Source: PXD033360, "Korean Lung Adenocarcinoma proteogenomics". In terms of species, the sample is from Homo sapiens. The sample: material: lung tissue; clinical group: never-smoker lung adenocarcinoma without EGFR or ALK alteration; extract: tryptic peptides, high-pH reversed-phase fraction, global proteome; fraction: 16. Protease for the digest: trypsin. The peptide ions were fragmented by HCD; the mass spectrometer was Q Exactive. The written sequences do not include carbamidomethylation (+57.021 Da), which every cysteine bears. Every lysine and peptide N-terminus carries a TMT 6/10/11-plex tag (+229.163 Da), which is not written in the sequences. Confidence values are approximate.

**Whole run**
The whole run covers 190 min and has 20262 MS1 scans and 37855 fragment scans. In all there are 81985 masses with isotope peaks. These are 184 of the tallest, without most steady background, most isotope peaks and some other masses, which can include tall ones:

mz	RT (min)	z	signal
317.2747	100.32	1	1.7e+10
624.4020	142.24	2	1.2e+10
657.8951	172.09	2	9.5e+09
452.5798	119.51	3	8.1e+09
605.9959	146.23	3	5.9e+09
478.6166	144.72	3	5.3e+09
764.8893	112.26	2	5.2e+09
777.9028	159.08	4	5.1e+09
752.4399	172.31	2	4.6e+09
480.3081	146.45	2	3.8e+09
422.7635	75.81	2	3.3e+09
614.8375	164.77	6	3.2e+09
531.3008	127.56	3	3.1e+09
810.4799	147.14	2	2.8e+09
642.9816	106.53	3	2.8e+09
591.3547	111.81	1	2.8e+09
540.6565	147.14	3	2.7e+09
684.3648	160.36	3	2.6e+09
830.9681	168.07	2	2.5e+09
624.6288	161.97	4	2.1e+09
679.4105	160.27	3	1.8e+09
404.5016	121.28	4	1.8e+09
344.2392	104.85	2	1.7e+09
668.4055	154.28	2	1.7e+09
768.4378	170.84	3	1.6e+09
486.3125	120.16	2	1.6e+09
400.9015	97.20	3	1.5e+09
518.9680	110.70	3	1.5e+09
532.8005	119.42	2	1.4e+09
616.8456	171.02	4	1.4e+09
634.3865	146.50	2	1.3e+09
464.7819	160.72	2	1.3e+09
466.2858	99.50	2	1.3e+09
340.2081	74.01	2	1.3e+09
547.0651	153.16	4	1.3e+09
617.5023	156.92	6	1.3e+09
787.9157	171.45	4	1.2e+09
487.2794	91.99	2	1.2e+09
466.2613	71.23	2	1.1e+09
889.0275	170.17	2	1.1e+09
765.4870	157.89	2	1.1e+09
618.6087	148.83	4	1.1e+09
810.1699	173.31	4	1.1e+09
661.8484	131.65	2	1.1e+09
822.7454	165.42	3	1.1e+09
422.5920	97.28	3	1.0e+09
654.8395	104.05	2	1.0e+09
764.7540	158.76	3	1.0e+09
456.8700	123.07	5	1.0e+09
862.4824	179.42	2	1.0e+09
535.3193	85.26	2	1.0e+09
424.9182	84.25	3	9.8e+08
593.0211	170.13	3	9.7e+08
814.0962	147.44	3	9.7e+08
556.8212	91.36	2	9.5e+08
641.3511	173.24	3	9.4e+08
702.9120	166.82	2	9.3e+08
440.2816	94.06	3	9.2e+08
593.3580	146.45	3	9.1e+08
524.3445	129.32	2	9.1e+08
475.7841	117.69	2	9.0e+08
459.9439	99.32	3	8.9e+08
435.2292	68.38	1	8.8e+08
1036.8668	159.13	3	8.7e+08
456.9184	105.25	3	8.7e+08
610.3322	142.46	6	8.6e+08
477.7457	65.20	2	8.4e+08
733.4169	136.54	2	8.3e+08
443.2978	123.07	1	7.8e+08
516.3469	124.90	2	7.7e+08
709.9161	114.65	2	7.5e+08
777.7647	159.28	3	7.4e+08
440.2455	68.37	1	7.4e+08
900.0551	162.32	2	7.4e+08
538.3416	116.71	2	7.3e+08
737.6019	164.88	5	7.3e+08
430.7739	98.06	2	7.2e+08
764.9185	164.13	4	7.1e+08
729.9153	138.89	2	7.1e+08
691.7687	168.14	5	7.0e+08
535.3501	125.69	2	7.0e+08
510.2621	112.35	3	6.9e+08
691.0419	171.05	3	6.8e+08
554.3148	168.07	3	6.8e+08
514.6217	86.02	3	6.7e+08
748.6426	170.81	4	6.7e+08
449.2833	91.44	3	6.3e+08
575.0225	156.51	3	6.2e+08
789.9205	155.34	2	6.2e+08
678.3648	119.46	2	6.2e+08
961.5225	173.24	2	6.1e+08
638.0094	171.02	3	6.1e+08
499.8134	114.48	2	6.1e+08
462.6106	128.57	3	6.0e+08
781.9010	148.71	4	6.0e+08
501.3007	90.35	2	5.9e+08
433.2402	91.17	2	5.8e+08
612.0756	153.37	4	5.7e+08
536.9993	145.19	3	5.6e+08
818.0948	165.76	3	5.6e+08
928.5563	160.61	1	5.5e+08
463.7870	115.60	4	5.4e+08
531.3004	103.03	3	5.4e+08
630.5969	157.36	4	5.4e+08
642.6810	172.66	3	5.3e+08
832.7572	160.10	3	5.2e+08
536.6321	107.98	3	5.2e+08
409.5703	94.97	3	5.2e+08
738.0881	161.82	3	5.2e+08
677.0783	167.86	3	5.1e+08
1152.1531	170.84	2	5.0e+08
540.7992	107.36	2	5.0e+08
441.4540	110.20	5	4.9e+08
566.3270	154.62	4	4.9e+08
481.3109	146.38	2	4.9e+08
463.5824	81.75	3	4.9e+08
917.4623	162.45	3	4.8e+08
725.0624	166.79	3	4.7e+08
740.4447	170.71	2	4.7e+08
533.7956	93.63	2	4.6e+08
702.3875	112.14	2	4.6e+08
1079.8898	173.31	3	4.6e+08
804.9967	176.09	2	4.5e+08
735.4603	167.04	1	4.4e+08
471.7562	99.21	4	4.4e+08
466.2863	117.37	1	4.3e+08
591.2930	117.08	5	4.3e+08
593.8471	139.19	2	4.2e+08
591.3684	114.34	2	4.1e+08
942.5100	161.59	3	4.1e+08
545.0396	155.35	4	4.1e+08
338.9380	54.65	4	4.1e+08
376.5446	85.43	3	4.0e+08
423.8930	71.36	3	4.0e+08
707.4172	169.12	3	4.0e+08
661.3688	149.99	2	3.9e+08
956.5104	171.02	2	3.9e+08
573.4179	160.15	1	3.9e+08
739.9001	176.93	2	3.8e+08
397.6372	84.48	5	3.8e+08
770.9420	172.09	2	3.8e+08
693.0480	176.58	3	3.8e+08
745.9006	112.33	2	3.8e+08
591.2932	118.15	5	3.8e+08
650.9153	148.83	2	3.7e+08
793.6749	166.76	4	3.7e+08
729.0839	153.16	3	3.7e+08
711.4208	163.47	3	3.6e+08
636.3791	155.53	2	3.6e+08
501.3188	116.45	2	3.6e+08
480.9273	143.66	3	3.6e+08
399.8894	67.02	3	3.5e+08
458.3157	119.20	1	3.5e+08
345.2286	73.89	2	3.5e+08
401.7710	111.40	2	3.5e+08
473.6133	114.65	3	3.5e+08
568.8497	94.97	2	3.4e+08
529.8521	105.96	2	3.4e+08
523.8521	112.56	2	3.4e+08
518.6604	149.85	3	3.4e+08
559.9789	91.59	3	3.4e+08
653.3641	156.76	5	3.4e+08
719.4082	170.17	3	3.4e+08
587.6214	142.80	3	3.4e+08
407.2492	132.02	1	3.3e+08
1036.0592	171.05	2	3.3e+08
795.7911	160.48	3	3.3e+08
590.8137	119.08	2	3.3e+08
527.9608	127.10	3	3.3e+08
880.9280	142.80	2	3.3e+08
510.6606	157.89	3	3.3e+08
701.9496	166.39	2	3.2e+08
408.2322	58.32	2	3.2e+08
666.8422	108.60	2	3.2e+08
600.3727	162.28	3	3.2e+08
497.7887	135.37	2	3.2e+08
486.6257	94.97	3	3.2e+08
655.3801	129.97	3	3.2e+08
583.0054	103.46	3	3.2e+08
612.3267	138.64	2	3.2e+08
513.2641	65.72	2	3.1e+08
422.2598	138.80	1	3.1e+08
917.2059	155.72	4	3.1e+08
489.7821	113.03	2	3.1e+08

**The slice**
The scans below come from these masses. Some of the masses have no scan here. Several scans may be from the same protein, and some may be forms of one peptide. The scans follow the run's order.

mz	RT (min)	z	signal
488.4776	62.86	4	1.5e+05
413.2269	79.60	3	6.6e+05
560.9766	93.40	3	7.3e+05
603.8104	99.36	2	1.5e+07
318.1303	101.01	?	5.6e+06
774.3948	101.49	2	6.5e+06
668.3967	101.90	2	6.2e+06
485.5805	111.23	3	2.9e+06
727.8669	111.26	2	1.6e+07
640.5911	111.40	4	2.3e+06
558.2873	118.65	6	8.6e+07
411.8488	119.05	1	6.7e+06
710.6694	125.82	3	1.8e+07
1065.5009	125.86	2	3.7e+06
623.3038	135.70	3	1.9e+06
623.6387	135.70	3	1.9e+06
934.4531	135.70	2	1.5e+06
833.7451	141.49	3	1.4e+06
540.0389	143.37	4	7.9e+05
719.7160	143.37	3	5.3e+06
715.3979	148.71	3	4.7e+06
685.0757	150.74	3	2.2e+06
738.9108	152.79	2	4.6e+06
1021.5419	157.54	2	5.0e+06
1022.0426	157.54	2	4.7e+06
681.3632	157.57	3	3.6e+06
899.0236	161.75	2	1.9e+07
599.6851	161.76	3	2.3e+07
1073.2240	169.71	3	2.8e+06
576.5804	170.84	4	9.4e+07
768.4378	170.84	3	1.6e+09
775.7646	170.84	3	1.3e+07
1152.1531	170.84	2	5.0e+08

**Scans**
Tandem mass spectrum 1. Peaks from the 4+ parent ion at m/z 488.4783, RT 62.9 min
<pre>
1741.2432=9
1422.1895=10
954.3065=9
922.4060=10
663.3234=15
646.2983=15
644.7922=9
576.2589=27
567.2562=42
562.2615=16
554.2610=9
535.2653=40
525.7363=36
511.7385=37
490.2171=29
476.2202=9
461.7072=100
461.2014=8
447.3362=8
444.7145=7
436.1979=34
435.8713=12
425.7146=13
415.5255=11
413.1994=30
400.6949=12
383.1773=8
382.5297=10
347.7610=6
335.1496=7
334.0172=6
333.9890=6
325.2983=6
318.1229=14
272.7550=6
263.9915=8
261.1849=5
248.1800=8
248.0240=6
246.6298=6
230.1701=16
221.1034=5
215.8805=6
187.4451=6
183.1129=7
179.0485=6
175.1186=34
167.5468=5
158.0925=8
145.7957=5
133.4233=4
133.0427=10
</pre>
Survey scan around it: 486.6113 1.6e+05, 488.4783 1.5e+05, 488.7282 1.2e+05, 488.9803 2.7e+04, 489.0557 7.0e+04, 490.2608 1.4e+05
Ions assigned: [(175.1186, "y1"), (335.1496, "y2"), (436.1979, "y3"), (535.2653, "y4"), (663.3234, "y5"), (400.6949, "y6 2+"), (922.4060, "b5"), (461.7072, "b5 2+"), (490.2171, "b6 2+"), (525.7363, "b7 2+"), (576.2589, "b8 2+"), (644.7922, "b9 2+"), (158.0925, "y1-NH3"), (318.1229, "y2-NH3"), (646.2983, "y5-NH3"), (567.2562, "b8-H2O 2+"), (133.0427, "immonium C(cam)"), (230.1701, "whole tag")]
Ranking:
#1 RCTCN[Deamidated]GATHQVTCR 98%
Protein: IgGFc-binding protein (FCGBP, Q9Y6R7)

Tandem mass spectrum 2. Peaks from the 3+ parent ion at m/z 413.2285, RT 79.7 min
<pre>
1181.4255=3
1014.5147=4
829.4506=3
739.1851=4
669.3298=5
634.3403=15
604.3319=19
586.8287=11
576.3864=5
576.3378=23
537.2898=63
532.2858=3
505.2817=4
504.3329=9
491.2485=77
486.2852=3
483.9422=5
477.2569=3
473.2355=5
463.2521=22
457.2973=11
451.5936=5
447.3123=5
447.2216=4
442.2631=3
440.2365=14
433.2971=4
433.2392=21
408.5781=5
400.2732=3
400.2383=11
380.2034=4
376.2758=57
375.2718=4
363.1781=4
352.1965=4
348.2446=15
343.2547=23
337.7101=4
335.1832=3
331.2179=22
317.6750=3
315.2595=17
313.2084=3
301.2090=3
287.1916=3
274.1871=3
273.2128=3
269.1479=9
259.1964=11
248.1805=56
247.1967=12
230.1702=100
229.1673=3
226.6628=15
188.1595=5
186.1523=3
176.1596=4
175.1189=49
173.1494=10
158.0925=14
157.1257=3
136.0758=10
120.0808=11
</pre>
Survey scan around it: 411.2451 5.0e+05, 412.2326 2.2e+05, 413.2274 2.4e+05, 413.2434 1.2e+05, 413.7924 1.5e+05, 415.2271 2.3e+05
Ions assigned: [(175.1189, "y1"), (440.2365, "y4"), (537.2898, "y5"), (269.1479, "y5 2+"), (634.3403, "y6"), (317.6750, "y6 2+"), (331.2179, "b1"), (491.2485, "b2"), (604.3319, "b3"), (532.2858, "b8 2+"), (158.0925, "y1-NH3"), (473.2355, "b2-H2O"), (463.2521, "a2"), (576.3378, "a3"), (363.1781, "int PGAH"), (230.1702, "whole tag")]
Ranking:
#1 TCLPPGAHR 80%
#2 something else 20%
Protein: Probable aminopeptidase NPEPL1 (NPEPL1, Q8NDH3), if the peptide is right

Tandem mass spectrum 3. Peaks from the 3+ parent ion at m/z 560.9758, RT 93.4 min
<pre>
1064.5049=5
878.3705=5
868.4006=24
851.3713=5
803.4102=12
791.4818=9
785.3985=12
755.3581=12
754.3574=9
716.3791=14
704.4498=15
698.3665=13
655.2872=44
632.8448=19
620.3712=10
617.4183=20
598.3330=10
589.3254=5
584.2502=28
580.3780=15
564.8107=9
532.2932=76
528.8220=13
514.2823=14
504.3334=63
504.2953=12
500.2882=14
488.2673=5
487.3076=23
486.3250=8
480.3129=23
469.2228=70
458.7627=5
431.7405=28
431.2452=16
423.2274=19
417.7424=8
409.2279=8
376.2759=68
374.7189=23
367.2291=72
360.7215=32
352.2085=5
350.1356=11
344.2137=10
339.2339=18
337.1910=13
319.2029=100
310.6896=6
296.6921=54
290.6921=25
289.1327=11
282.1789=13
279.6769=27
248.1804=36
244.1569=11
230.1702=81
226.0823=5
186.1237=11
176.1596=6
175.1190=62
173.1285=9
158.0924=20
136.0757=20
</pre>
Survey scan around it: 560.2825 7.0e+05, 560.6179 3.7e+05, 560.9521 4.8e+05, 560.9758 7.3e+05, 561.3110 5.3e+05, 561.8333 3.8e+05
Ions assigned: [(376.2759, "y1"), (504.3334, "y2"), (617.4183, "y3"), (704.4498, "y4"), (791.4818, "y5"), (344.2137, "b1"), (431.2452, "b2"), (532.2932, "b3"), (716.3791, "b5"), (803.4102, "b6"), (1064.5049, "b9"), (486.3250, "y2-H2O"), (487.3076, "y2-NH3"), (244.1569, "y2-NH3 2+"), (514.2823, "b3-H2O"), (698.3665, "b5-H2O"), (785.3985, "b6-H2O"), (504.2953, "a3"), (230.1702, "whole tag")]
Ranking:
#1 NSTPSSSSSLQK 99%
Protein: Sentrin-specific protease 1 (SENP1, Q9P0U3)

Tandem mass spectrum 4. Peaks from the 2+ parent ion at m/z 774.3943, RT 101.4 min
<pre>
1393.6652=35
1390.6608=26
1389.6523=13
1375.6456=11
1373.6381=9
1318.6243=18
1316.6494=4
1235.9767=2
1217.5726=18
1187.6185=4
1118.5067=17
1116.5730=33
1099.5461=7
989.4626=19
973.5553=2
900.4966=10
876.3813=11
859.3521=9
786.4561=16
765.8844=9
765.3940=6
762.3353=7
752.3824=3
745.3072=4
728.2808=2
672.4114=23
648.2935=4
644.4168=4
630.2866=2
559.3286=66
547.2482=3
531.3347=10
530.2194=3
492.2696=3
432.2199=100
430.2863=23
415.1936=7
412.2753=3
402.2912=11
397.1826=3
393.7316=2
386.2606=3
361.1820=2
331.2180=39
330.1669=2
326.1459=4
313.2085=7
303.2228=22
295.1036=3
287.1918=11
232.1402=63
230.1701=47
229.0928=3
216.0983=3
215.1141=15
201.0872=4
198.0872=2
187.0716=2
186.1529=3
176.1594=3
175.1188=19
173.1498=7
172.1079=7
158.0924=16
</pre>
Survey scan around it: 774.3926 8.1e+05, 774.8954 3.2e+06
Ions assigned: [(175.1188, "y1"), (232.1402, "y2"), (361.1820, "y3"), (432.2199, "y4"), (547.2482, "y5"), (648.2935, "y6"), (762.3353, "y7"), (876.3813, "y8"), (989.4626, "y9"), (1118.5067, "y10"), (1217.5726, "y11"), (331.2180, "b1"), (430.2863, "b2"), (559.3286, "b3"), (672.4114, "b4"), (786.4561, "b5"), (900.4966, "b6"), (1116.5730, "b8"), (1187.6185, "b9"), (1316.6494, "b10"), (158.0924, "y1-NH3"), (215.1141, "y2-NH3"), (415.1936, "y4-NH3"), (530.2194, "y5-NH3"), (630.2866, "y6-H2O"), (745.3072, "y7-NH3"), (859.3521, "y8-NH3"), (412.2753, "b2-H2O"), (1099.5461, "b8-NH3"), (303.2228, "a1"), (402.2912, "a2"), (531.3347, "a3"), (644.4168, "a4"), (765.3940, "precursor-H2O 2+"), (765.8844, "precursor-NH3 2+"), (187.0716, "int DA"), (198.0872, "int NT-H2O"), (201.0872, "int AE"), (216.0983, "int NT"), (229.0928, "int NN"), (230.1701, "whole tag")]
Ranking:
#1 TVEINNTDAEGR 99%
Protein: Probable aminopeptidase NPEPL1 (NPEPL1, Q8NDH3)

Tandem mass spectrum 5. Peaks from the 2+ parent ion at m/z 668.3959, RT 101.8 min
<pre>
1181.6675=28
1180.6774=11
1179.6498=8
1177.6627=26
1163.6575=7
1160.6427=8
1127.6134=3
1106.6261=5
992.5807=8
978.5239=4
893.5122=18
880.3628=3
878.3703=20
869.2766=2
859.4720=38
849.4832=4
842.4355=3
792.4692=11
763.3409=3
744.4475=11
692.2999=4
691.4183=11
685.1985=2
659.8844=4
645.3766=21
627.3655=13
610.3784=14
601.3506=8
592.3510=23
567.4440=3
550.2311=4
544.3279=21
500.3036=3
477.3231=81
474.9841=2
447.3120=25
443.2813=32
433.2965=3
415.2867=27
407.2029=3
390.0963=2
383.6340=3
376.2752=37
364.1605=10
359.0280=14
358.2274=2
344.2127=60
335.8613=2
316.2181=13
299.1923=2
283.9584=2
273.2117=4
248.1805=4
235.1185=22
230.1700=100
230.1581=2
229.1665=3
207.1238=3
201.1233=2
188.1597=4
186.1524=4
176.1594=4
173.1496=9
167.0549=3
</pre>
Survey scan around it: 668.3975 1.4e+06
Ions assigned: [(376.2752, "y1"), (477.3231, "y2"), (592.3510, "y3"), (691.4183, "y4"), (792.4692, "y5"), (893.5122, "y6"), (992.5807, "y7"), (344.2127, "b1"), (443.2813, "b2"), (544.3279, "b3"), (645.3766, "b4"), (744.4475, "b5"), (859.4720, "b6"), (627.3655, "b4-H2O"), (316.2181, "a1"), (415.2867, "a2"), (659.8844, "precursor-NH3 2+"), (201.1233, "int VT"), (230.1700, "whole tag")]
Ranking:
#1 NVTTVDTK 99%
Protein: Chloride intracellular channel protein 1 (CLIC1, O00299)

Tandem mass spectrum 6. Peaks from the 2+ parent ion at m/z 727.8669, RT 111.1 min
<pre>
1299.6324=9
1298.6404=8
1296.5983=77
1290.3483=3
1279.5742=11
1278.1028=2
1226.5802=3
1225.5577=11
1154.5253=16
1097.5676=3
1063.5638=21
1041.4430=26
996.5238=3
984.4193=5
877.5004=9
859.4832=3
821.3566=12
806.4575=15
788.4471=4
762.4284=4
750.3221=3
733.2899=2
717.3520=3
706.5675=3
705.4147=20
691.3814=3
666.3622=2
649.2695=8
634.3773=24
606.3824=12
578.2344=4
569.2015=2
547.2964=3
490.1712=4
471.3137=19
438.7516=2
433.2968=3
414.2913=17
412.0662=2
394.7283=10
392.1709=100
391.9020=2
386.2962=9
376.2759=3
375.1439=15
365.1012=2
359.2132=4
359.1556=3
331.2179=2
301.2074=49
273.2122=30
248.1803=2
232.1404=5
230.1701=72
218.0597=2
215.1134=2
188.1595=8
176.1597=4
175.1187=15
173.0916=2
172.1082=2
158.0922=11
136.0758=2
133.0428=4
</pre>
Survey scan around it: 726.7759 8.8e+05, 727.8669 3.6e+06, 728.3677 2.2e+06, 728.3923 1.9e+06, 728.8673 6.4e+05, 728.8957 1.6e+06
Ions assigned: [(175.1187, "y1"), (232.1404, "y2"), (392.1709, "y3"), (578.2344, "y5"), (649.2695, "y6"), (750.3221, "y7"), (821.3566, "y8"), (984.4193, "y9"), (1041.4430, "y10"), (1154.5253, "y11"), (301.2074, "b1"), (414.2913, "b2"), (471.3137, "b3"), (634.3773, "b4"), (705.4147, "b5"), (806.4575, "b6"), (877.5004, "b7"), (1063.5638, "b9"), (158.0922, "y1-NH3"), (215.1134, "y2-NH3"), (375.1439, "y3-NH3"), (490.1712, "y4-NH3"), (733.2899, "y7-NH3"), (788.4471, "b6-H2O"), (859.4832, "b7-H2O"), (273.2122, "a1"), (386.2962, "a2"), (606.3824, "a4"), (173.0916, "int AT"), (218.0597, "int CG"), (359.1556, "int TAAD"), (133.0428, "immonium C(cam)"), (136.0758, "immonium Y"), (230.1701, "whole tag")]
Ranking:
#1 AIGYATAADCGR 99%
Protein: IgGFc-binding protein (FCGBP, Q9Y6R7)

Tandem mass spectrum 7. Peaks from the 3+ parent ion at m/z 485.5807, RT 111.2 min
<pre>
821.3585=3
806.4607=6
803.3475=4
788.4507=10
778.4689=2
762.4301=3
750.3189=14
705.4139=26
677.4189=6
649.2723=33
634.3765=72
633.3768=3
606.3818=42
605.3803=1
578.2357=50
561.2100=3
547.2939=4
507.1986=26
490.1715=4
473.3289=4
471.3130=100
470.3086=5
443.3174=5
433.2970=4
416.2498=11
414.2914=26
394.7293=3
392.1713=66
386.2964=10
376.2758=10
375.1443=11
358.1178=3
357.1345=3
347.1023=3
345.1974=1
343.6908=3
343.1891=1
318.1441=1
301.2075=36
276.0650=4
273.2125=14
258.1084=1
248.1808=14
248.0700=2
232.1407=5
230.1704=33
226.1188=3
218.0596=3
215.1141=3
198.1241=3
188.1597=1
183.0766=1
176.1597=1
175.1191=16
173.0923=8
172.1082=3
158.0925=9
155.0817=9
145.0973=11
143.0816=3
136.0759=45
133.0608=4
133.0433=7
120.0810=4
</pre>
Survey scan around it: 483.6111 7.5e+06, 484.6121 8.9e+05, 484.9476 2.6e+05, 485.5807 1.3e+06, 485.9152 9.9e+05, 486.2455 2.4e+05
Same neutral mass as scan 6, in a different charge state and at about the same time. Recurring here: that scan's b6, y1, y2, y3, y5, y6, y7 and y8.
Ions assigned: [(175.1191, "y1"), (232.1407, "y2"), (392.1713, "y3"), (507.1986, "y4"), (578.2357, "y5"), (649.2723, "y6"), (750.3189, "y7"), (821.3585, "y8"), (301.2075, "b1"), (414.2914, "b2"), (471.3130, "b3"), (634.3765, "b4"), (705.4139, "b5"), (806.4607, "b6"), (158.0925, "y1-NH3"), (215.1141, "y2-NH3"), (375.1443, "y3-NH3"), (490.1715, "y4-NH3"), (561.2100, "y5-NH3"), (803.3475, "y8-H2O"), (788.4507, "b6-H2O"), (273.2125, "a1"), (386.2964, "a2"), (443.3174, "a3"), (606.3818, "a4"), (677.4189, "a5"), (778.4689, "a6"), (143.0816, "int AA"), (145.0973, "int AT-CO"), (155.0817, "int AT-H2O"), (173.0923, "int AT"), (218.0596, "int CG"), (248.0700, "int DC-CO"), (258.1084, "int AAD"), (276.0650, "int DC"), (347.1023, "int ADC"), (133.0433, "immonium C(cam)"), (136.0759, "immonium Y"), (230.1704, "whole tag")]
Ranking:
#1 AIGYATAADCGR 99%
Protein: IgGFc-binding protein (FCGBP, Q9Y6R7)

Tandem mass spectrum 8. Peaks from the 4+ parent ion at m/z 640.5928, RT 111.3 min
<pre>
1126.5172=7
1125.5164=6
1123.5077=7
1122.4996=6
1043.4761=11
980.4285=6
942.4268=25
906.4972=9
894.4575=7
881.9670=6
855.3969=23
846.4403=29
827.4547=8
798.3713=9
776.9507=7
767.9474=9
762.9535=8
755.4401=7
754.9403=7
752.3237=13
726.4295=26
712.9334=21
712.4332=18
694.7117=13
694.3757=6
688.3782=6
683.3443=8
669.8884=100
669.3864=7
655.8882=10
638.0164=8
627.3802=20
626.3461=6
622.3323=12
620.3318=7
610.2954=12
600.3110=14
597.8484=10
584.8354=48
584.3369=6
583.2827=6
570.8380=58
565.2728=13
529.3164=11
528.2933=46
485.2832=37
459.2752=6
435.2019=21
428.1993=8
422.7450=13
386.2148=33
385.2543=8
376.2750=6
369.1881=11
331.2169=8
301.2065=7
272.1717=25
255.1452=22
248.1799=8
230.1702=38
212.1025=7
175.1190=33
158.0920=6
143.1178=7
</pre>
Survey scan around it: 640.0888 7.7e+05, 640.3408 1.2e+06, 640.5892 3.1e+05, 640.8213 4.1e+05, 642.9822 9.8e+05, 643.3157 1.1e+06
Ions assigned: [(175.1190, "y1"), (272.1717, "y2"), (386.2148, "y3"), (485.2832, "y4"), (600.3110, "y5"), (331.2169, "b1"), (459.2752, "b2"), (688.3782, "b4"), (422.7450, "b5 2+"), (528.2933, "b7 2+"), (584.8354, "b8 2+"), (669.8884, "b10 2+"), (726.4295, "b11 2+"), (776.9507, "b12 2+"), (906.4972, "b15 2+"), (158.0920, "y1-NH3"), (255.1452, "y2-NH3"), (369.1881, "y3-NH3"), (583.2827, "y5-NH3"), (683.3443, "y6-CH4SO"), (798.3713, "y7-CH4SO"), (855.3969, "y8-CH4SO"), (942.4268, "y9-CH4SO"), (1043.4761, "y10-CH4SO"), (827.4547, "b5-NH3"), (767.9474, "b12-H2O 2+"), (212.1025, "int PN"), (230.1702, "whole tag")]
Ranking:
#1 TQTQRPNLIGLTSGDM[Oxidation]DVNPR via the M+1 peak 90%
Protein: RNA-binding protein 27 (RBM27, Q9P2N5)

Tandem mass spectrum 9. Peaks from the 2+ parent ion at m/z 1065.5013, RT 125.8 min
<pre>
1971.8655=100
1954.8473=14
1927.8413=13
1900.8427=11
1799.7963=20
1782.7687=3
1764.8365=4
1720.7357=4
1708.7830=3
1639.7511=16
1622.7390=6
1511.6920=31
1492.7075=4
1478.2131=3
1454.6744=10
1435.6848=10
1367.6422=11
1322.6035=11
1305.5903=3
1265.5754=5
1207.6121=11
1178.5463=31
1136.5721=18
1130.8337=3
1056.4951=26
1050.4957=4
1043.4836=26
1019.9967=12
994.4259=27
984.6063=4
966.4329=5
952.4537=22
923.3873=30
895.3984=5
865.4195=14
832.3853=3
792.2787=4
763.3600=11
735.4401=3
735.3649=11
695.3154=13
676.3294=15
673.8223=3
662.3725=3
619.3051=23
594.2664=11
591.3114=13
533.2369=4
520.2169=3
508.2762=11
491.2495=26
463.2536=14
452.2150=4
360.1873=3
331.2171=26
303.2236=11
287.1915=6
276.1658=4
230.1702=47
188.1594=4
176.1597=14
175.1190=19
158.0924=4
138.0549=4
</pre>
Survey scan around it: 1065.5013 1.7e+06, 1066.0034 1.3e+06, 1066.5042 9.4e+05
Ions assigned: [(175.1190, "y1"), (276.1658, "y2"), (594.2664, "y5"), (695.3154, "y6"), (865.4195, "y8"), (952.4537, "y9"), (1136.5721, "y11"), (1207.6121, "y12"), (1367.6422, "y13"), (1454.6744, "y14"), (1511.6920, "y15"), (1639.7511, "y16"), (1799.7963, "y17"), (331.2171, "b1"), (491.2495, "b2"), (619.3051, "b3"), (676.3294, "b4"), (763.3600, "b5"), (923.3873, "b6"), (994.4259, "b7"), (1178.5463, "b9"), (1265.5754, "b10"), (1322.6035, "b11"), (1435.6848, "b12"), (158.0924, "y1-NH3"), (360.1873, "y3-NH3"), (520.2169, "y4-NH3"), (1622.7390, "y16-NH3"), (1782.7687, "y17-NH3"), (1305.5903, "b11-NH3"), (303.2236, "a1"), (463.2536, "a2"), (591.3114, "a3"), (735.3649, "a5"), (895.3984, "a6"), (966.4329, "a7"), (1056.4951, "precursor-H2O 2+"), (230.1702, "whole tag")]
Ranking:
#1 TCQGSCAALSGLTGCTTR 99%
Protein: IgGFc-binding protein (FCGBP, Q9Y6R7)

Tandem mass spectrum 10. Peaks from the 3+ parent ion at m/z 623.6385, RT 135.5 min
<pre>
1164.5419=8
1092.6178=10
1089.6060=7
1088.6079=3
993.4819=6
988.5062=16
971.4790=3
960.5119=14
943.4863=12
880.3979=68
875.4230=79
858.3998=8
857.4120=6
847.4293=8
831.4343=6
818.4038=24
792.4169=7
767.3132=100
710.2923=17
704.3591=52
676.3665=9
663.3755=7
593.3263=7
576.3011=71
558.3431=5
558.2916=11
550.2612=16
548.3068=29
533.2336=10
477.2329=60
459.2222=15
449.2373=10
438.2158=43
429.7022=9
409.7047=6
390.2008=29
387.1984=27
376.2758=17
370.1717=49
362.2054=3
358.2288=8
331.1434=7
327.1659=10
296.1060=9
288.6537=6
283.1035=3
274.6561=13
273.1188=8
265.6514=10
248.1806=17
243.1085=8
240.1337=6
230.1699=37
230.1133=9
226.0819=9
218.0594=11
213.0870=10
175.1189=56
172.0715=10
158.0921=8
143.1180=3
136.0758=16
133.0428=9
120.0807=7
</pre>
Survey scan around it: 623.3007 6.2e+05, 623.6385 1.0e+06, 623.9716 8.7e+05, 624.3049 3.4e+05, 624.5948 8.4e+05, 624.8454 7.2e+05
Ions assigned: [(175.1189, "y1"), (387.1984, "y3"), (550.2612, "y4"), (710.2923, "y5"), (767.3132, "y6"), (880.3979, "y7"), (993.4819, "y8"), (1164.5419, "y10"), (390.2008, "b1"), (477.2329, "b2"), (576.3011, "b3"), (704.3591, "b4"), (818.4038, "b5"), (875.4230, "b6"), (988.5062, "b7"), (158.0921, "y1-NH3"), (273.1188, "y2-NH3"), (370.1717, "y3-NH3"), (533.2336, "y4-NH3"), (459.2222, "b2-H2O"), (558.2916, "b3-H2O"), (857.4120, "b6-H2O"), (858.3998, "b6-NH3"), (971.4790, "b7-NH3"), (362.2054, "a1"), (449.2373, "a2"), (548.3068, "a3"), (676.3665, "a4"), (847.4293, "a6"), (960.5119, "a7"), (172.0715, "int NG"), (213.0870, "int PD"), (218.0594, "int GC"), (243.1085, "int QN"), (331.1434, "int LGC"), (133.0428, "immonium C(cam)"), (136.0758, "immonium Y"), (230.1699, "whole tag")]
Ranking:
#1 CSVQNGLLGCYPDR via the M+1 peak 99%
Protein: IgGFc-binding protein (FCGBP, Q9Y6R7)

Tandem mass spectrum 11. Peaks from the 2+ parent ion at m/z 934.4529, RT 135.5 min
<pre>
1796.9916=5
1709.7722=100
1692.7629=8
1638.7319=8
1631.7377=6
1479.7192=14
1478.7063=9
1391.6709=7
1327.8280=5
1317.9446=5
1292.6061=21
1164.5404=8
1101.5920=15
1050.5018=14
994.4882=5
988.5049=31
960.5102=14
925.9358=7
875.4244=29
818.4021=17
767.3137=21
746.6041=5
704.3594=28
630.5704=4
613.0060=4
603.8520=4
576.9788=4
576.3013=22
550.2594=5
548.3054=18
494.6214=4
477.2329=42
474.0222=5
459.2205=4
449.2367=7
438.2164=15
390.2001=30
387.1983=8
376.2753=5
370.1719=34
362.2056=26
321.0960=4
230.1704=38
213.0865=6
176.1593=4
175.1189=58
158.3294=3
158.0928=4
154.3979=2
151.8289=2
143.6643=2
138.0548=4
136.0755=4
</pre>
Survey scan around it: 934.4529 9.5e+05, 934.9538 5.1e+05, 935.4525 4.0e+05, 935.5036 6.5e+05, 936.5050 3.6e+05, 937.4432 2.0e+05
Ions assigned: [(175.1189, "y1"), (387.1983, "y3"), (550.2594, "y4"), (767.3137, "y6"), (1050.5018, "y9"), (1164.5404, "y10"), (1292.6061, "y11"), (1391.6709, "y12"), (1478.7063, "y13"), (390.2001, "b1"), (477.2329, "b2"), (576.3013, "b3"), (704.3594, "b4"), (818.4021, "b5"), (875.4244, "b6"), (988.5049, "b7"), (1101.5920, "b8"), (158.0928, "y1-NH3"), (370.1719, "y3-NH3"), (459.2205, "b2-H2O"), (362.2056, "a1"), (449.2367, "a2"), (548.3054, "a3"), (960.5102, "a7"), (925.9358, "precursor-NH3 2+"), (213.0865, "int PD"), (136.0755, "immonium Y"), (230.1704, "whole tag"), (1479.7192, "y13 13C")]
Ranking:
#1 CSVQNGLLGCYPDR 99%
Protein: IgGFc-binding protein (FCGBP, Q9Y6R7)

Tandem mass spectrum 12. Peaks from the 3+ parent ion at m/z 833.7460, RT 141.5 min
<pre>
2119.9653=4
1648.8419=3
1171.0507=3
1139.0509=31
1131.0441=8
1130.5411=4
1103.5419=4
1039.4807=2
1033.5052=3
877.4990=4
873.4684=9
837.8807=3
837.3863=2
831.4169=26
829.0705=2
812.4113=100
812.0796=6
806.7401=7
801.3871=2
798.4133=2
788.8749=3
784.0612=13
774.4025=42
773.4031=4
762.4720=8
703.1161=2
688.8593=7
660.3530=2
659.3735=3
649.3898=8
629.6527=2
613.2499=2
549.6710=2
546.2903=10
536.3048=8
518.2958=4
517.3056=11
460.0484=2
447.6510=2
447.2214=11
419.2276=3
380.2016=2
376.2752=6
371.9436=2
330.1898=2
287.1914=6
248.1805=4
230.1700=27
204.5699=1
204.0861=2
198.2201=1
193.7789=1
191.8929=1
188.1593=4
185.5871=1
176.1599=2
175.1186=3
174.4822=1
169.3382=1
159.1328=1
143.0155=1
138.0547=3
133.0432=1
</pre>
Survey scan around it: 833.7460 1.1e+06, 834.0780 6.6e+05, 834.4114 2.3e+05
Ions assigned: [(376.2752, "y1"), (536.3048, "y2"), (649.3898, "y3"), (762.4720, "y4"), (877.4990, "y5"), (517.3056, "y6 2+"), (660.3530, "y10 2+"), (287.1914, "b1"), (447.2214, "b2"), (546.2903, "b3"), (659.3735, "b4"), (774.4025, "b5"), (873.4684, "b6"), (1033.5052, "b7"), (419.2276, "a2"), (518.2958, "a3"), (812.4113, "precursor-CH4SO 3+"), (133.0432, "immonium C(cam)"), (230.1700, "whole tag")]
Ranking:
#1 GCVLDVCM[Oxidation]GGGDRDILCK 99%
Protein: IgGFc-binding protein (FCGBP, Q9Y6R7)

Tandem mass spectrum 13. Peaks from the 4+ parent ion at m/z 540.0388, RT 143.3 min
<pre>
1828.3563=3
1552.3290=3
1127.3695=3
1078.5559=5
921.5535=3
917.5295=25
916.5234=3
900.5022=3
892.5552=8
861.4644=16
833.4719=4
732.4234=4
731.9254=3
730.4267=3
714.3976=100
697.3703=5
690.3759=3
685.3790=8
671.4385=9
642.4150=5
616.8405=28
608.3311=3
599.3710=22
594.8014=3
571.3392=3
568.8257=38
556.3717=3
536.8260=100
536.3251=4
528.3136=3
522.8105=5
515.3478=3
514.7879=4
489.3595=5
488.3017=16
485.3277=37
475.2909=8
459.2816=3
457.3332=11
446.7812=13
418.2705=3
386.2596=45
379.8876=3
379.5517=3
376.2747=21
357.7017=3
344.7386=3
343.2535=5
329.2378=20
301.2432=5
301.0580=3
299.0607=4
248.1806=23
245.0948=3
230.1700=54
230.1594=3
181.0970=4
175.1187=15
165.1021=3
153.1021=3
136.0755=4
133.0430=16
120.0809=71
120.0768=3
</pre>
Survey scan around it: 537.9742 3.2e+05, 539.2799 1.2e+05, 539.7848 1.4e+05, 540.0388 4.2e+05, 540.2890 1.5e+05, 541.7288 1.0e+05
Ions assigned: [(175.1187, "y1"), (344.7386, "y4 2+"), (230.1594, "y4 3+"), (418.2705, "y5 2+"), (892.5552, "y6"), (446.7812, "y6 2+"), (568.8257, "y8 2+"), (379.5517, "y8 3+"), (329.2378, "b1"), (386.2596, "b2"), (485.3277, "b3"), (599.3710, "b4"), (714.3976, "b5"), (861.4644, "b6"), (515.3478, "y2-NH3"), (671.4385, "y4-NH3"), (536.8260, "y8-CH4SO 2+"), (697.3703, "b5-NH3"), (301.2432, "a1"), (457.3332, "a3"), (833.4719, "a6"), (245.0948, "int PM[Oxidation]"), (120.0809, "immonium F"), (133.0430, "immonium C(cam)"), (230.1700, "whole tag"), (379.8876, "y8 3+ 13C")]
Ranking:
#1 VGVNDFCPM[Oxidation]GFGVKR 99%
Protein: Biglycan (BGN, P21810)

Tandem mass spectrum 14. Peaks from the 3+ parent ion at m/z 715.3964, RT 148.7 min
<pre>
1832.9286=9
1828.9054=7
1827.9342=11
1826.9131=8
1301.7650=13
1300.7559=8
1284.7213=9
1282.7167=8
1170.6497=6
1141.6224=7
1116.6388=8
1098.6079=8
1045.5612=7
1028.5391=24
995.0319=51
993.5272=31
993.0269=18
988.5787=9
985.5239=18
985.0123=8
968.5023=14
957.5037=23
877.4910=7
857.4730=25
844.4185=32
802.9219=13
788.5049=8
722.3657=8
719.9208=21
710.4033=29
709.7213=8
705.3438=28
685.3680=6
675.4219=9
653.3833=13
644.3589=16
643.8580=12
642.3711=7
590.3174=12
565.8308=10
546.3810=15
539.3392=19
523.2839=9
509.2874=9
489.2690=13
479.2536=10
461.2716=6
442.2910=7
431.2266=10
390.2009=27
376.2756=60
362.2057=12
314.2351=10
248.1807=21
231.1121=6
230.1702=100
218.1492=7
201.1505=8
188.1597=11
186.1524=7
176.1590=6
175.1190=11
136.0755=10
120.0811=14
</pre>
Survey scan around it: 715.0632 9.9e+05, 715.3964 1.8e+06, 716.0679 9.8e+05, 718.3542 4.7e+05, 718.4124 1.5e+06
Ions assigned: [(376.2756, "y1"), (539.3392, "y2"), (653.3833, "y3"), (710.4033, "y4"), (857.4730, "y5"), (985.5239, "y6"), (1098.6079, "y7"), (719.9208, "y10 2+"), (877.4910, "y13 2+"), (390.2009, "b1"), (489.2690, "b2"), (590.3174, "b3"), (705.3438, "b4"), (431.2266, "b5 2+"), (1045.5612, "b7"), (523.2839, "b7 2+"), (643.8580, "b9 2+"), (802.9219, "b12 2+"), (968.5023, "y6-NH3"), (844.4185, "b5-NH3"), (957.5037, "b6-NH3"), (479.2536, "b6-NH3 2+"), (1028.5391, "b7-NH3"), (1141.6224, "b8-NH3"), (362.2057, "a1"), (461.2716, "a2"), (120.0811, "immonium F"), (136.0755, "immonium Y"), (230.1702, "whole tag"), (644.3589, "b9 2+ 13C")]
Ranking:
#1 CVTDRLAIQFGNYK via the M+1 peak 99%
Protein: Biglycan (BGN, P21810)

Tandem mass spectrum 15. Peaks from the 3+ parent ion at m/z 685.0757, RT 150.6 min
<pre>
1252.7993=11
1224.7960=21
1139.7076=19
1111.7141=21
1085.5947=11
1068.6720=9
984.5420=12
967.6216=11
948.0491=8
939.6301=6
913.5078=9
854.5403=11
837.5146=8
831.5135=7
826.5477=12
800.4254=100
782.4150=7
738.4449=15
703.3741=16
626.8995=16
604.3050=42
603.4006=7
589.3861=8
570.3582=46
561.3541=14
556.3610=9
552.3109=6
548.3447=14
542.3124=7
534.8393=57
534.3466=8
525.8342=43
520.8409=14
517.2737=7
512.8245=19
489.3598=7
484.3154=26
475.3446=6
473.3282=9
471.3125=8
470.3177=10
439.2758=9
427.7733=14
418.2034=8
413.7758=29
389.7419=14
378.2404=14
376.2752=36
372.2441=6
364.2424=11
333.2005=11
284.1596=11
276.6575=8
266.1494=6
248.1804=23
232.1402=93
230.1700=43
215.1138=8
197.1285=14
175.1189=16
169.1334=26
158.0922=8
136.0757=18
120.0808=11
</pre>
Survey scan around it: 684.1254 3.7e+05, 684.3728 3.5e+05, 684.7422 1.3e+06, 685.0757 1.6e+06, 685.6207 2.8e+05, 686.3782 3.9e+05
Ions assigned: [(175.1189, "y1"), (232.1402, "y2"), (418.2034, "y4"), (517.2737, "y5"), (604.3050, "y6"), (703.3741, "y7"), (800.4254, "y8"), (913.5078, "y9"), (984.5420, "y10"), (1085.5947, "y11"), (378.2404, "b5 2+"), (854.5403, "b6"), (427.7733, "b6 2+"), (967.6216, "b7"), (484.3154, "b7 2+"), (1068.6720, "b8"), (534.8393, "b8 2+"), (1139.7076, "b9"), (570.3582, "b9 2+"), (1252.7993, "b10"), (626.8995, "b10 2+"), (158.0922, "y1-NH3"), (215.1138, "y2-NH3"), (782.4150, "y8-H2O"), (738.4449, "b5-NH3"), (837.5146, "b6-NH3"), (525.8342, "b8-H2O 2+"), (561.3541, "b9-H2O 2+"), (826.5477, "a6"), (939.6301, "a7"), (1111.7141, "a9"), (1224.7960, "a10"), (169.1334, "int PV-CO"), (197.1285, "int PV"), (266.1494, "int PVS-H2O"), (284.1596, "int PVS"), (230.1700, "whole tag")]
Ranking:
#1 VRVNGVLTALPVSVADGR via the M+1 peak 99%
Protein: IgGFc-binding protein (FCGBP, Q9Y6R7)

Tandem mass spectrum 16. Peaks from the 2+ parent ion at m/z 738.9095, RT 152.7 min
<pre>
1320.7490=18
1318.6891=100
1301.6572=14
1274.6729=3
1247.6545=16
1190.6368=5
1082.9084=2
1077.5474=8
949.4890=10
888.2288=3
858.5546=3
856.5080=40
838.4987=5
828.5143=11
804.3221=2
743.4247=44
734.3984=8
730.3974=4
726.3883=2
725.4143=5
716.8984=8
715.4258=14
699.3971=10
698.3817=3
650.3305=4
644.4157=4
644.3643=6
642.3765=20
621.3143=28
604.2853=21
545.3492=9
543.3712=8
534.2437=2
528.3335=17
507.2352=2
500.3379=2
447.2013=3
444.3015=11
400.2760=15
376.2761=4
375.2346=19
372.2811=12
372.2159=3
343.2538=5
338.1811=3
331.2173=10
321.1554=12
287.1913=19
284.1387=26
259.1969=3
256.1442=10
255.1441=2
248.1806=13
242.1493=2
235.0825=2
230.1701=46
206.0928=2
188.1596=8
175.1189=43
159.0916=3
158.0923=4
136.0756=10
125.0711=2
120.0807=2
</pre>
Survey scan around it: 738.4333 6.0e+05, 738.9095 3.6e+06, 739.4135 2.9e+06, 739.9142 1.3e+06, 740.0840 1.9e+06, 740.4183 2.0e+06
Ions assigned: [(175.1189, "y1"), (338.1811, "y2"), (621.3143, "y4"), (734.3984, "y5"), (949.4890, "y7"), (1077.5474, "y8"), (1190.6368, "y9"), (287.1913, "b1"), (400.2760, "b2"), (528.3335, "b3"), (642.3765, "b4"), (743.4247, "b5"), (856.5080, "b6"), (158.0923, "y1-NH3"), (321.1554, "y2-NH3"), (507.2352, "y3-NH3"), (604.2853, "y4-NH3"), (725.4143, "b5-H2O"), (838.4987, "b6-H2O"), (259.1969, "a1"), (372.2811, "a2"), (500.3379, "a3"), (715.4258, "a5"), (828.5143, "a6"), (730.3974, "precursor-NH3 2+"), (242.1493, "int LQ"), (256.1442, "int PW-CO"), (284.1387, "int PW"), (447.2013, "int PWY"), (136.0756, "immonium Y"), (159.0916, "immonium W"), (230.1701, "whole tag")]
Ranking:
#1 GLQNTIPWYR 99%
Protein: IgGFc-binding protein (FCGBP, Q9Y6R7)

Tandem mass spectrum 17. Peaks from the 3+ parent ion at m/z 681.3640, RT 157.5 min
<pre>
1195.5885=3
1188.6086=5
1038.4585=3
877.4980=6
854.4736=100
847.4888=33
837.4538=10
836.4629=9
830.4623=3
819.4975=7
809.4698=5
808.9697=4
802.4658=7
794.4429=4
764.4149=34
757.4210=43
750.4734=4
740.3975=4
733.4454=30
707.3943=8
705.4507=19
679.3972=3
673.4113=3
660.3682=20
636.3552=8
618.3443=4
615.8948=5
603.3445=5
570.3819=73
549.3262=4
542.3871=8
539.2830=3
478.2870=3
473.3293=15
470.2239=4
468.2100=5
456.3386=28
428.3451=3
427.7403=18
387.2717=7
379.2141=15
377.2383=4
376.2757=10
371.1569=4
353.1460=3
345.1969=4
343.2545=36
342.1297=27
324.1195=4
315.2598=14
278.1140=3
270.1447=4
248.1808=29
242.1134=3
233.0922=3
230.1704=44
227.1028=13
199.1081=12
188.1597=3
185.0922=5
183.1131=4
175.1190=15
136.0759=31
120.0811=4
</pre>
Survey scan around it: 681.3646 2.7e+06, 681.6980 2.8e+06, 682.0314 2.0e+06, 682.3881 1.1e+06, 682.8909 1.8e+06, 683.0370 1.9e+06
Ions assigned: [(175.1190, "y1"), (387.2717, "y3"), (603.3445, "y5"), (660.3682, "y6"), (757.4210, "y7"), (379.2141, "y7 2+"), (854.4736, "y8"), (427.7403, "y8 2+"), (1195.5885, "y11"), (343.2545, "b1"), (456.3386, "b2"), (570.3819, "b3"), (733.4454, "b4"), (847.4888, "b5"), (1188.6086, "b8"), (740.3975, "y7-NH3"), (836.4629, "y8-H2O"), (837.4538, "y8-NH3"), (830.4623, "b5-NH3"), (315.2598, "a1"), (428.3451, "a2"), (542.3871, "a3"), (705.4507, "a4"), (819.4975, "a5"), (199.1081, "int PE-CO"), (227.1028, "int PE"), (242.1134, "int PGS"), (278.1140, "int NY"), (324.1195, "int PED-H2O"), (342.1297, "int PED"), (371.1569, "int PGSE"), (468.2100, "int PPGSE"), (470.2239, "int PGSEV"), (136.0759, "immonium Y"), (230.1704, "whole tag")]
Ranking:
#1 LLNYNPEDPPGSEVLR 99%
Protein: Serum paraoxonase/lactonase 3 (PON3, Q15166)

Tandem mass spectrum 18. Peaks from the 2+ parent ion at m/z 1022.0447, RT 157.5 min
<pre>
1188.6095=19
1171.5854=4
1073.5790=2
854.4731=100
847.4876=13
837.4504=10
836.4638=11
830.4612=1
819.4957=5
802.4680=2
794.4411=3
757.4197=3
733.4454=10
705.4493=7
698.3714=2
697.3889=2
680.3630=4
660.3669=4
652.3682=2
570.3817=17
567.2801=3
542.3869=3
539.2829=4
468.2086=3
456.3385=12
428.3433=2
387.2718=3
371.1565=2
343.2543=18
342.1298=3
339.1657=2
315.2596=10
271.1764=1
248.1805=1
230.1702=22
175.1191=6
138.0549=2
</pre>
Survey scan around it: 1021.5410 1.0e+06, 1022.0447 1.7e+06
Ions assigned: [(175.1191, "y1"), (387.2718, "y3"), (660.3669, "y6"), (757.4197, "y7"), (854.4731, "y8"), (343.2543, "b1"), (456.3385, "b2"), (570.3817, "b3"), (733.4454, "b4"), (847.4876, "b5"), (1073.5790, "b7"), (1188.6095, "b8"), (271.1764, "y2-NH3"), (836.4638, "y8-H2O"), (837.4504, "y8-NH3"), (830.4612, "b5-NH3"), (1171.5854, "b8-NH3"), (315.2596, "a1"), (428.3433, "a2"), (542.3869, "a3"), (705.4493, "a4"), (819.4957, "a5"), (339.1657, "int PPGS"), (342.1298, "int PED"), (371.1565, "int PGSE"), (468.2086, "int PPGSE"), (567.2801, "int PPGSEV"), (230.1702, "whole tag")]
Ranking:
#1 LLNYNPEDPPGSEVLR via the M+1 peak 99%
Protein: Serum paraoxonase/lactonase 3 (PON3, Q15166)

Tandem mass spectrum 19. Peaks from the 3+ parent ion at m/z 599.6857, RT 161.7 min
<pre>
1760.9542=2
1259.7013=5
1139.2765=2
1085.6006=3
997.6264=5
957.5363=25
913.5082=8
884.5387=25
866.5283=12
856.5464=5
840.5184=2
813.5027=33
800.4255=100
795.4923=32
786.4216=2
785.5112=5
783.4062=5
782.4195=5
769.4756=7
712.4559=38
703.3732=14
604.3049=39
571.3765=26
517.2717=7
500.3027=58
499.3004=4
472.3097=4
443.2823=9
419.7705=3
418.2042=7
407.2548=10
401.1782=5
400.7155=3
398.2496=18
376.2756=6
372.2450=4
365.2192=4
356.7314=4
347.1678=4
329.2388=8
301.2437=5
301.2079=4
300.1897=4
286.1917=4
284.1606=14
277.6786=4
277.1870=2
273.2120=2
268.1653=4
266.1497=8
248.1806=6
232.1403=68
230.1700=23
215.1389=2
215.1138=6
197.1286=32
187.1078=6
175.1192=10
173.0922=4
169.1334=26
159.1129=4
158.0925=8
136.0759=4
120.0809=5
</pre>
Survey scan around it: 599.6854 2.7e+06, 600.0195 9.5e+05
Ions assigned: [(175.1192, "y1"), (232.1403, "y2"), (347.1678, "y3"), (418.2042, "y4"), (517.2717, "y5"), (604.3049, "y6"), (703.3732, "y7"), (800.4255, "y8"), (400.7155, "y8 2+"), (913.5082, "y9"), (1085.6006, "y11"), (329.2388, "b1"), (443.2823, "b2"), (500.3027, "b3"), (712.4559, "b5"), (813.5027, "b6"), (884.5387, "b7"), (997.6264, "b8"), (158.0925, "y1-NH3"), (215.1138, "y2-NH3"), (401.1782, "y4-NH3"), (782.4195, "y8-H2O"), (783.4062, "y8-NH3"), (795.4923, "b6-H2O"), (866.5283, "b7-H2O"), (301.2437, "a1"), (472.3097, "a3"), (785.5112, "a6"), (856.5464, "a7"), (159.1129, "int VS-CO"), (169.1334, "int PV-CO"), (173.0922, "int TA"), (187.1078, "int VS"), (197.1286, "int PV"), (215.1389, "int LT"), (266.1497, "int PVS-H2O"), (284.1606, "int PVS"), (230.1700, "whole tag")]
Ranking:
#1 VNGVLTALPVSVADGR 99%
Protein: IgGFc-binding protein (FCGBP, Q9Y6R7)

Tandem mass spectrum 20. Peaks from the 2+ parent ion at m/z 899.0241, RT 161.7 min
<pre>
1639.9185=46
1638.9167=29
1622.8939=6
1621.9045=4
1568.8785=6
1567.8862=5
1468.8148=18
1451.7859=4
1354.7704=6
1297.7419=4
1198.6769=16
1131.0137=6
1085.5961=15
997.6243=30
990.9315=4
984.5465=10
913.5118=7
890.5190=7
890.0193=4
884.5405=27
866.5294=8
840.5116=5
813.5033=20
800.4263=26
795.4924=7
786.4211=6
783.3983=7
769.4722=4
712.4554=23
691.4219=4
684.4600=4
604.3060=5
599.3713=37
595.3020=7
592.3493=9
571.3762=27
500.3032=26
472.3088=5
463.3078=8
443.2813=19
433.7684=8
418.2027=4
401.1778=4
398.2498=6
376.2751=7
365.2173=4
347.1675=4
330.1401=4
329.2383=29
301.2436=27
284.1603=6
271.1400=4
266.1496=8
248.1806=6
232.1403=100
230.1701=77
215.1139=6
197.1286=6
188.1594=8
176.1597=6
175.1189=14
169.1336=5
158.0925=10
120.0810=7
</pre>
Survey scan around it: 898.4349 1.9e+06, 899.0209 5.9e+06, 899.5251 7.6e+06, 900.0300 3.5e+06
Same neutral mass as scan 19, in a different charge state and at about the same time. Recurring here: that scan's y1, y2, y3, y4, y6, y8, y9 and y11.
Ions assigned: [(175.1189, "y1"), (232.1403, "y2"), (347.1675, "y3"), (418.2027, "y4"), (604.3060, "y6"), (800.4263, "y8"), (913.5118, "y9"), (984.5465, "y10"), (1085.5961, "y11"), (1198.6769, "y12"), (1297.7419, "y13"), (1354.7704, "y14"), (1468.8148, "y15"), (329.2383, "b1"), (443.2813, "b2"), (500.3032, "b3"), (599.3713, "b4"), (712.4554, "b5"), (813.5033, "b6"), (884.5405, "b7"), (997.6243, "b8"), (158.0925, "y1-NH3"), (215.1139, "y2-NH3"), (330.1401, "y3-NH3"), (401.1778, "y4-NH3"), (783.3983, "y8-NH3"), (1451.7859, "y15-NH3"), (795.4924, "b6-H2O"), (866.5294, "b7-H2O"), (301.2436, "a1"), (472.3088, "a3"), (571.3762, "a4"), (684.4600, "a5"), (890.0193, "precursor-H2O 2+"), (890.5190, "precursor-NH3 2+"), (169.1336, "int PV-CO"), (197.1286, "int PV"), (266.1496, "int PVS-H2O"), (271.1400, "int NGV"), (284.1603, "int PVS"), (230.1701, "whole tag")]
Ranking:
#1 VNGVLTALPVSVADGR 99%
Protein: IgGFc-binding protein (FCGBP, Q9Y6R7)

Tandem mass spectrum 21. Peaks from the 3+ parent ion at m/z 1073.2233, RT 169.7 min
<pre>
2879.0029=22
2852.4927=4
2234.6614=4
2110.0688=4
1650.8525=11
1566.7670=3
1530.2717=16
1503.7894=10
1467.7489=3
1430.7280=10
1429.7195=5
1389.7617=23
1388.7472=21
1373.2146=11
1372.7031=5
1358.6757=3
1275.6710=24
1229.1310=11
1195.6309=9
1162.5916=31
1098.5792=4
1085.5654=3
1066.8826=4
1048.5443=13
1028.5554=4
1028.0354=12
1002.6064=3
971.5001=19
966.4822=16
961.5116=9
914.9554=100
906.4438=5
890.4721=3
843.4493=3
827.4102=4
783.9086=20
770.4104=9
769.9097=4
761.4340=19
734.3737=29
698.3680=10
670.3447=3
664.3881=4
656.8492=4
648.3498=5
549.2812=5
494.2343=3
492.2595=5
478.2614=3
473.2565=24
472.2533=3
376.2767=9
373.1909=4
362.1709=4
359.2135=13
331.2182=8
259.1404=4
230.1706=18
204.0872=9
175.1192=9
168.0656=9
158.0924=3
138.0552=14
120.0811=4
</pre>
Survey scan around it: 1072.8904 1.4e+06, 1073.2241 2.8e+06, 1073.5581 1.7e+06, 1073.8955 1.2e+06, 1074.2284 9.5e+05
Ions assigned: [(175.1192, "y1"), (549.2812, "y4"), (648.3498, "y5"), (761.4340, "y6"), (890.4721, "y7"), (961.5116, "y8"), (1048.5443, "y9"), (1162.5916, "y10"), (1275.6710, "y11"), (1388.7472, "y12"), (1503.7894, "y13"), (1650.8525, "y14"), (1195.6309, "y21 2+"), (1372.7031, "y24 2+"), (1429.7195, "y25 2+"), (359.2135, "b1"), (473.2565, "b2"), (698.3680, "b4"), (827.4102, "b5"), (492.2595, "b6 2+"), (670.3447, "b10 2+"), (1467.7489, "b11"), (734.3737, "b11 2+"), (783.9086, "b12 2+"), (914.9554, "b14 2+"), (971.5001, "b15 2+"), (1028.0354, "b16 2+"), (158.0924, "y1-NH3"), (259.1404, "y2-NH3"), (472.2533, "y8-H2O 2+"), (966.4822, "b6-NH3"), (906.4438, "b14-NH3 2+"), (331.2182, "a1"), (1066.8826, "precursor-H2O 3+"), (362.1709, "int VFD"), (373.1909, "int LVC"), (120.0811, "immonium F"), (230.1706, "whole tag"), (1373.2146, "y24 2+ 13C"), (1389.7617, "y12 13C")]
Ranking:
#1 ENPQERPTSAQVFDILNSAELVCLTR via the M+1 peak 99%
Protein: Leucine-rich repeat serine/threonine-protein kinase 2 (LRRK2, Q5S007)

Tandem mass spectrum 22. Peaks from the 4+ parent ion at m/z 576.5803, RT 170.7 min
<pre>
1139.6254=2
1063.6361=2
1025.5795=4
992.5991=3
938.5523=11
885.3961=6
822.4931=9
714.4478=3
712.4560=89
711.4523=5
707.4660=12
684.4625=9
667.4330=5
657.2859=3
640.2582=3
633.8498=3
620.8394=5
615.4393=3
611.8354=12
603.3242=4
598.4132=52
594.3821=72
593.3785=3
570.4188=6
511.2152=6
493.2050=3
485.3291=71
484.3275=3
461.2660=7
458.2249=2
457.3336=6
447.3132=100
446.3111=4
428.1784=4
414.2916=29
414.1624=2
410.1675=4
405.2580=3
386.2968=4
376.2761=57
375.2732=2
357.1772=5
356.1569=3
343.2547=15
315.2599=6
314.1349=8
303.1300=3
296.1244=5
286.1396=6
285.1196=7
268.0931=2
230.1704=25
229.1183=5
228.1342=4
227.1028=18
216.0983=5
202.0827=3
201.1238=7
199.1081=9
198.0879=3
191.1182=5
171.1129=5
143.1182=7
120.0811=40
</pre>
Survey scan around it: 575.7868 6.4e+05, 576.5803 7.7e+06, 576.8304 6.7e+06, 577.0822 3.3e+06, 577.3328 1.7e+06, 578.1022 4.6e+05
Ions assigned: [(376.2761, "y1"), (447.3132, "y2"), (594.3821, "y3"), (707.4660, "y4"), (822.4931, "y5"), (992.5991, "y7"), (1063.6361, "y8"), (343.2547, "b1"), (414.2916, "b2"), (485.3291, "b3"), (598.4132, "b4"), (712.4560, "b5"), (938.5523, "b7"), (1025.5795, "b8"), (1139.6254, "b9"), (315.2599, "a1"), (386.2968, "a2"), (457.3336, "a3"), (570.4188, "a4"), (684.4625, "a5"), (143.1182, "int GL-CO"), (171.1129, "int GL"), (198.0879, "int NT-H2O"), (199.1081, "int PE-CO"), (201.1238, "int LD-CO"), (202.0827, "int SN"), (216.0983, "int NT"), (227.1028, "int PE"), (228.1342, "int LN"), (229.1183, "int LD"), (285.1196, "int SNT-H2O"), (286.1396, "int GLD"), (296.1244, "int PES-H2O"), (303.1300, "int SNT"), (314.1349, "int PES"), (357.1772, "int AGLD"), (428.1784, "int NPES"), (120.0811, "immonium F"), (230.1704, "whole tag")]
Ranking:
#1 LAALNPESNTAGLDIFAK 99%
Protein: Chloride intracellular channel protein 1 (CLIC1, O00299)

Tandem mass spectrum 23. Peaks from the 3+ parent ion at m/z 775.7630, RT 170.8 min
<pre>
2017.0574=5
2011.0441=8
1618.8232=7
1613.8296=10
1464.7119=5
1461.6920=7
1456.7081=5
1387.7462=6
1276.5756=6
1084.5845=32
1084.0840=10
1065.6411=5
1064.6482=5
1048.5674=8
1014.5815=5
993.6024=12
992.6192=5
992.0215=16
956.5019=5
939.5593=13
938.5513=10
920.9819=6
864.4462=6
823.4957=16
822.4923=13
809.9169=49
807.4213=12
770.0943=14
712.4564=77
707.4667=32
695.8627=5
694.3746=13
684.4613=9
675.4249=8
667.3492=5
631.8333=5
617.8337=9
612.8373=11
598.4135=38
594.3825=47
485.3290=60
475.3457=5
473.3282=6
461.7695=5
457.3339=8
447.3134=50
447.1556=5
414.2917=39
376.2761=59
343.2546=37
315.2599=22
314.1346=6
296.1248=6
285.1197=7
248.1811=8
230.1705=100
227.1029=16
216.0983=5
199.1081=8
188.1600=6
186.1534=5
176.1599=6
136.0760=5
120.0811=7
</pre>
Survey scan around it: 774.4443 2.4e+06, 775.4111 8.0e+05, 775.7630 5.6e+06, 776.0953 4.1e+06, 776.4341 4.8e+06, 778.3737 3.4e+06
Ions assigned: no assignments
Ranking: not identified

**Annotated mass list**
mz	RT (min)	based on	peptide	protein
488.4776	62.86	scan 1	RCTCN[Deamidated]GATHQVTCR	FCGBP
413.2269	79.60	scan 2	TCLPPGAHR (uncertain)	NPEPL1, if the peptide is right
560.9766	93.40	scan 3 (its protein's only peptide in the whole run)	NSTPSSSSSLQK	SENP1 (rests on one peptide)
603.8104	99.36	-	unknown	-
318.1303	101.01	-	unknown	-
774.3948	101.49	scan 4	TVEINNTDAEGR	NPEPL1
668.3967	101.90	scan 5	NVTTVDTK	CLIC1
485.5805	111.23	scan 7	AIGYATAADCGR	FCGBP
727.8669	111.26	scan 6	AIGYATAADCGR	FCGBP
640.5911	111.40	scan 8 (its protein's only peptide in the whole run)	TQTQRPNLIGLTSGDM[Oxidation]DVNPR via the M+1 peak	RBM27 (rests on one peptide)
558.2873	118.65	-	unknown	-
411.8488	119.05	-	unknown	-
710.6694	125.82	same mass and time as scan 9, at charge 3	TCQGSCAALSGLTGCTTR	FCGBP
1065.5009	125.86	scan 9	TCQGSCAALSGLTGCTTR	FCGBP
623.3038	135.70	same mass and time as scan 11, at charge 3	CSVQNGLLGCYPDR	FCGBP
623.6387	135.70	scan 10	CSVQNGLLGCYPDR via the M+1 peak	FCGBP
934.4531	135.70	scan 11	CSVQNGLLGCYPDR	FCGBP
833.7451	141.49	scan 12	GCVLDVCM[Oxidation]GGGDRDILCK	FCGBP
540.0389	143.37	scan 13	VGVNDFCPM[Oxidation]GFGVKR	BGN
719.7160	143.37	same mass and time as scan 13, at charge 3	VGVNDFCPM[Oxidation]GFGVKR	BGN
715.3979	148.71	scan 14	CVTDRLAIQFGNYK via the M+1 peak	BGN
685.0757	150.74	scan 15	VRVNGVLTALPVSVADGR via the M+1 peak	FCGBP
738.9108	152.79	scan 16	GLQNTIPWYR	FCGBP
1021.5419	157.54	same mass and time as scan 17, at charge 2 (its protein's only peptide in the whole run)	LLNYNPEDPPGSEVLR	PON3 (rests on one peptide)
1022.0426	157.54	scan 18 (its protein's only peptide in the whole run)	LLNYNPEDPPGSEVLR via the M+1 peak	PON3 (rests on one peptide)
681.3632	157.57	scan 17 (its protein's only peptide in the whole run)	LLNYNPEDPPGSEVLR	PON3 (rests on one peptide)
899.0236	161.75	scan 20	VNGVLTALPVSVADGR	FCGBP
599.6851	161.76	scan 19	VNGVLTALPVSVADGR	FCGBP
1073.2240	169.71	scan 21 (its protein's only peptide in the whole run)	ENPQERPTSAQVFDILNSAELVCLTR via the M+1 peak	LRRK2 (rests on one peptide)
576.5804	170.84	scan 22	LAALNPESNTAGLDIFAK	CLIC1
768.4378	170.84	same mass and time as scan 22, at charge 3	LAALNPESNTAGLDIFAK	CLIC1
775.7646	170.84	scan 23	unknown	-
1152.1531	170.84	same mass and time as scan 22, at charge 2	LAALNPESNTAGLDIFAK	CLIC1

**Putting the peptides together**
- Scans 1, 6, 7, 9, 10, 11, 12, 15, 16, 19 and 20: 8 peptides of IgGFc-binding protein (FCGBP, Q9Y6R7). These scans cover residues 423-434, 823-836, 847-860, 1754-1771, 1904-1921, 5133-5150 and 5267-5276 of its 5405 residues.
- Scans 5 and 22: 2 peptides of Chloride intracellular channel protein 1 (CLIC1, O00299). These scans cover residues 42-49 and 96-113 of its 241 residues.
- Scans 13 and 14: 2 peptides of Biglycan (BGN, P21810). These scans cover residues 315-329 and 354-367 of its 368 residues.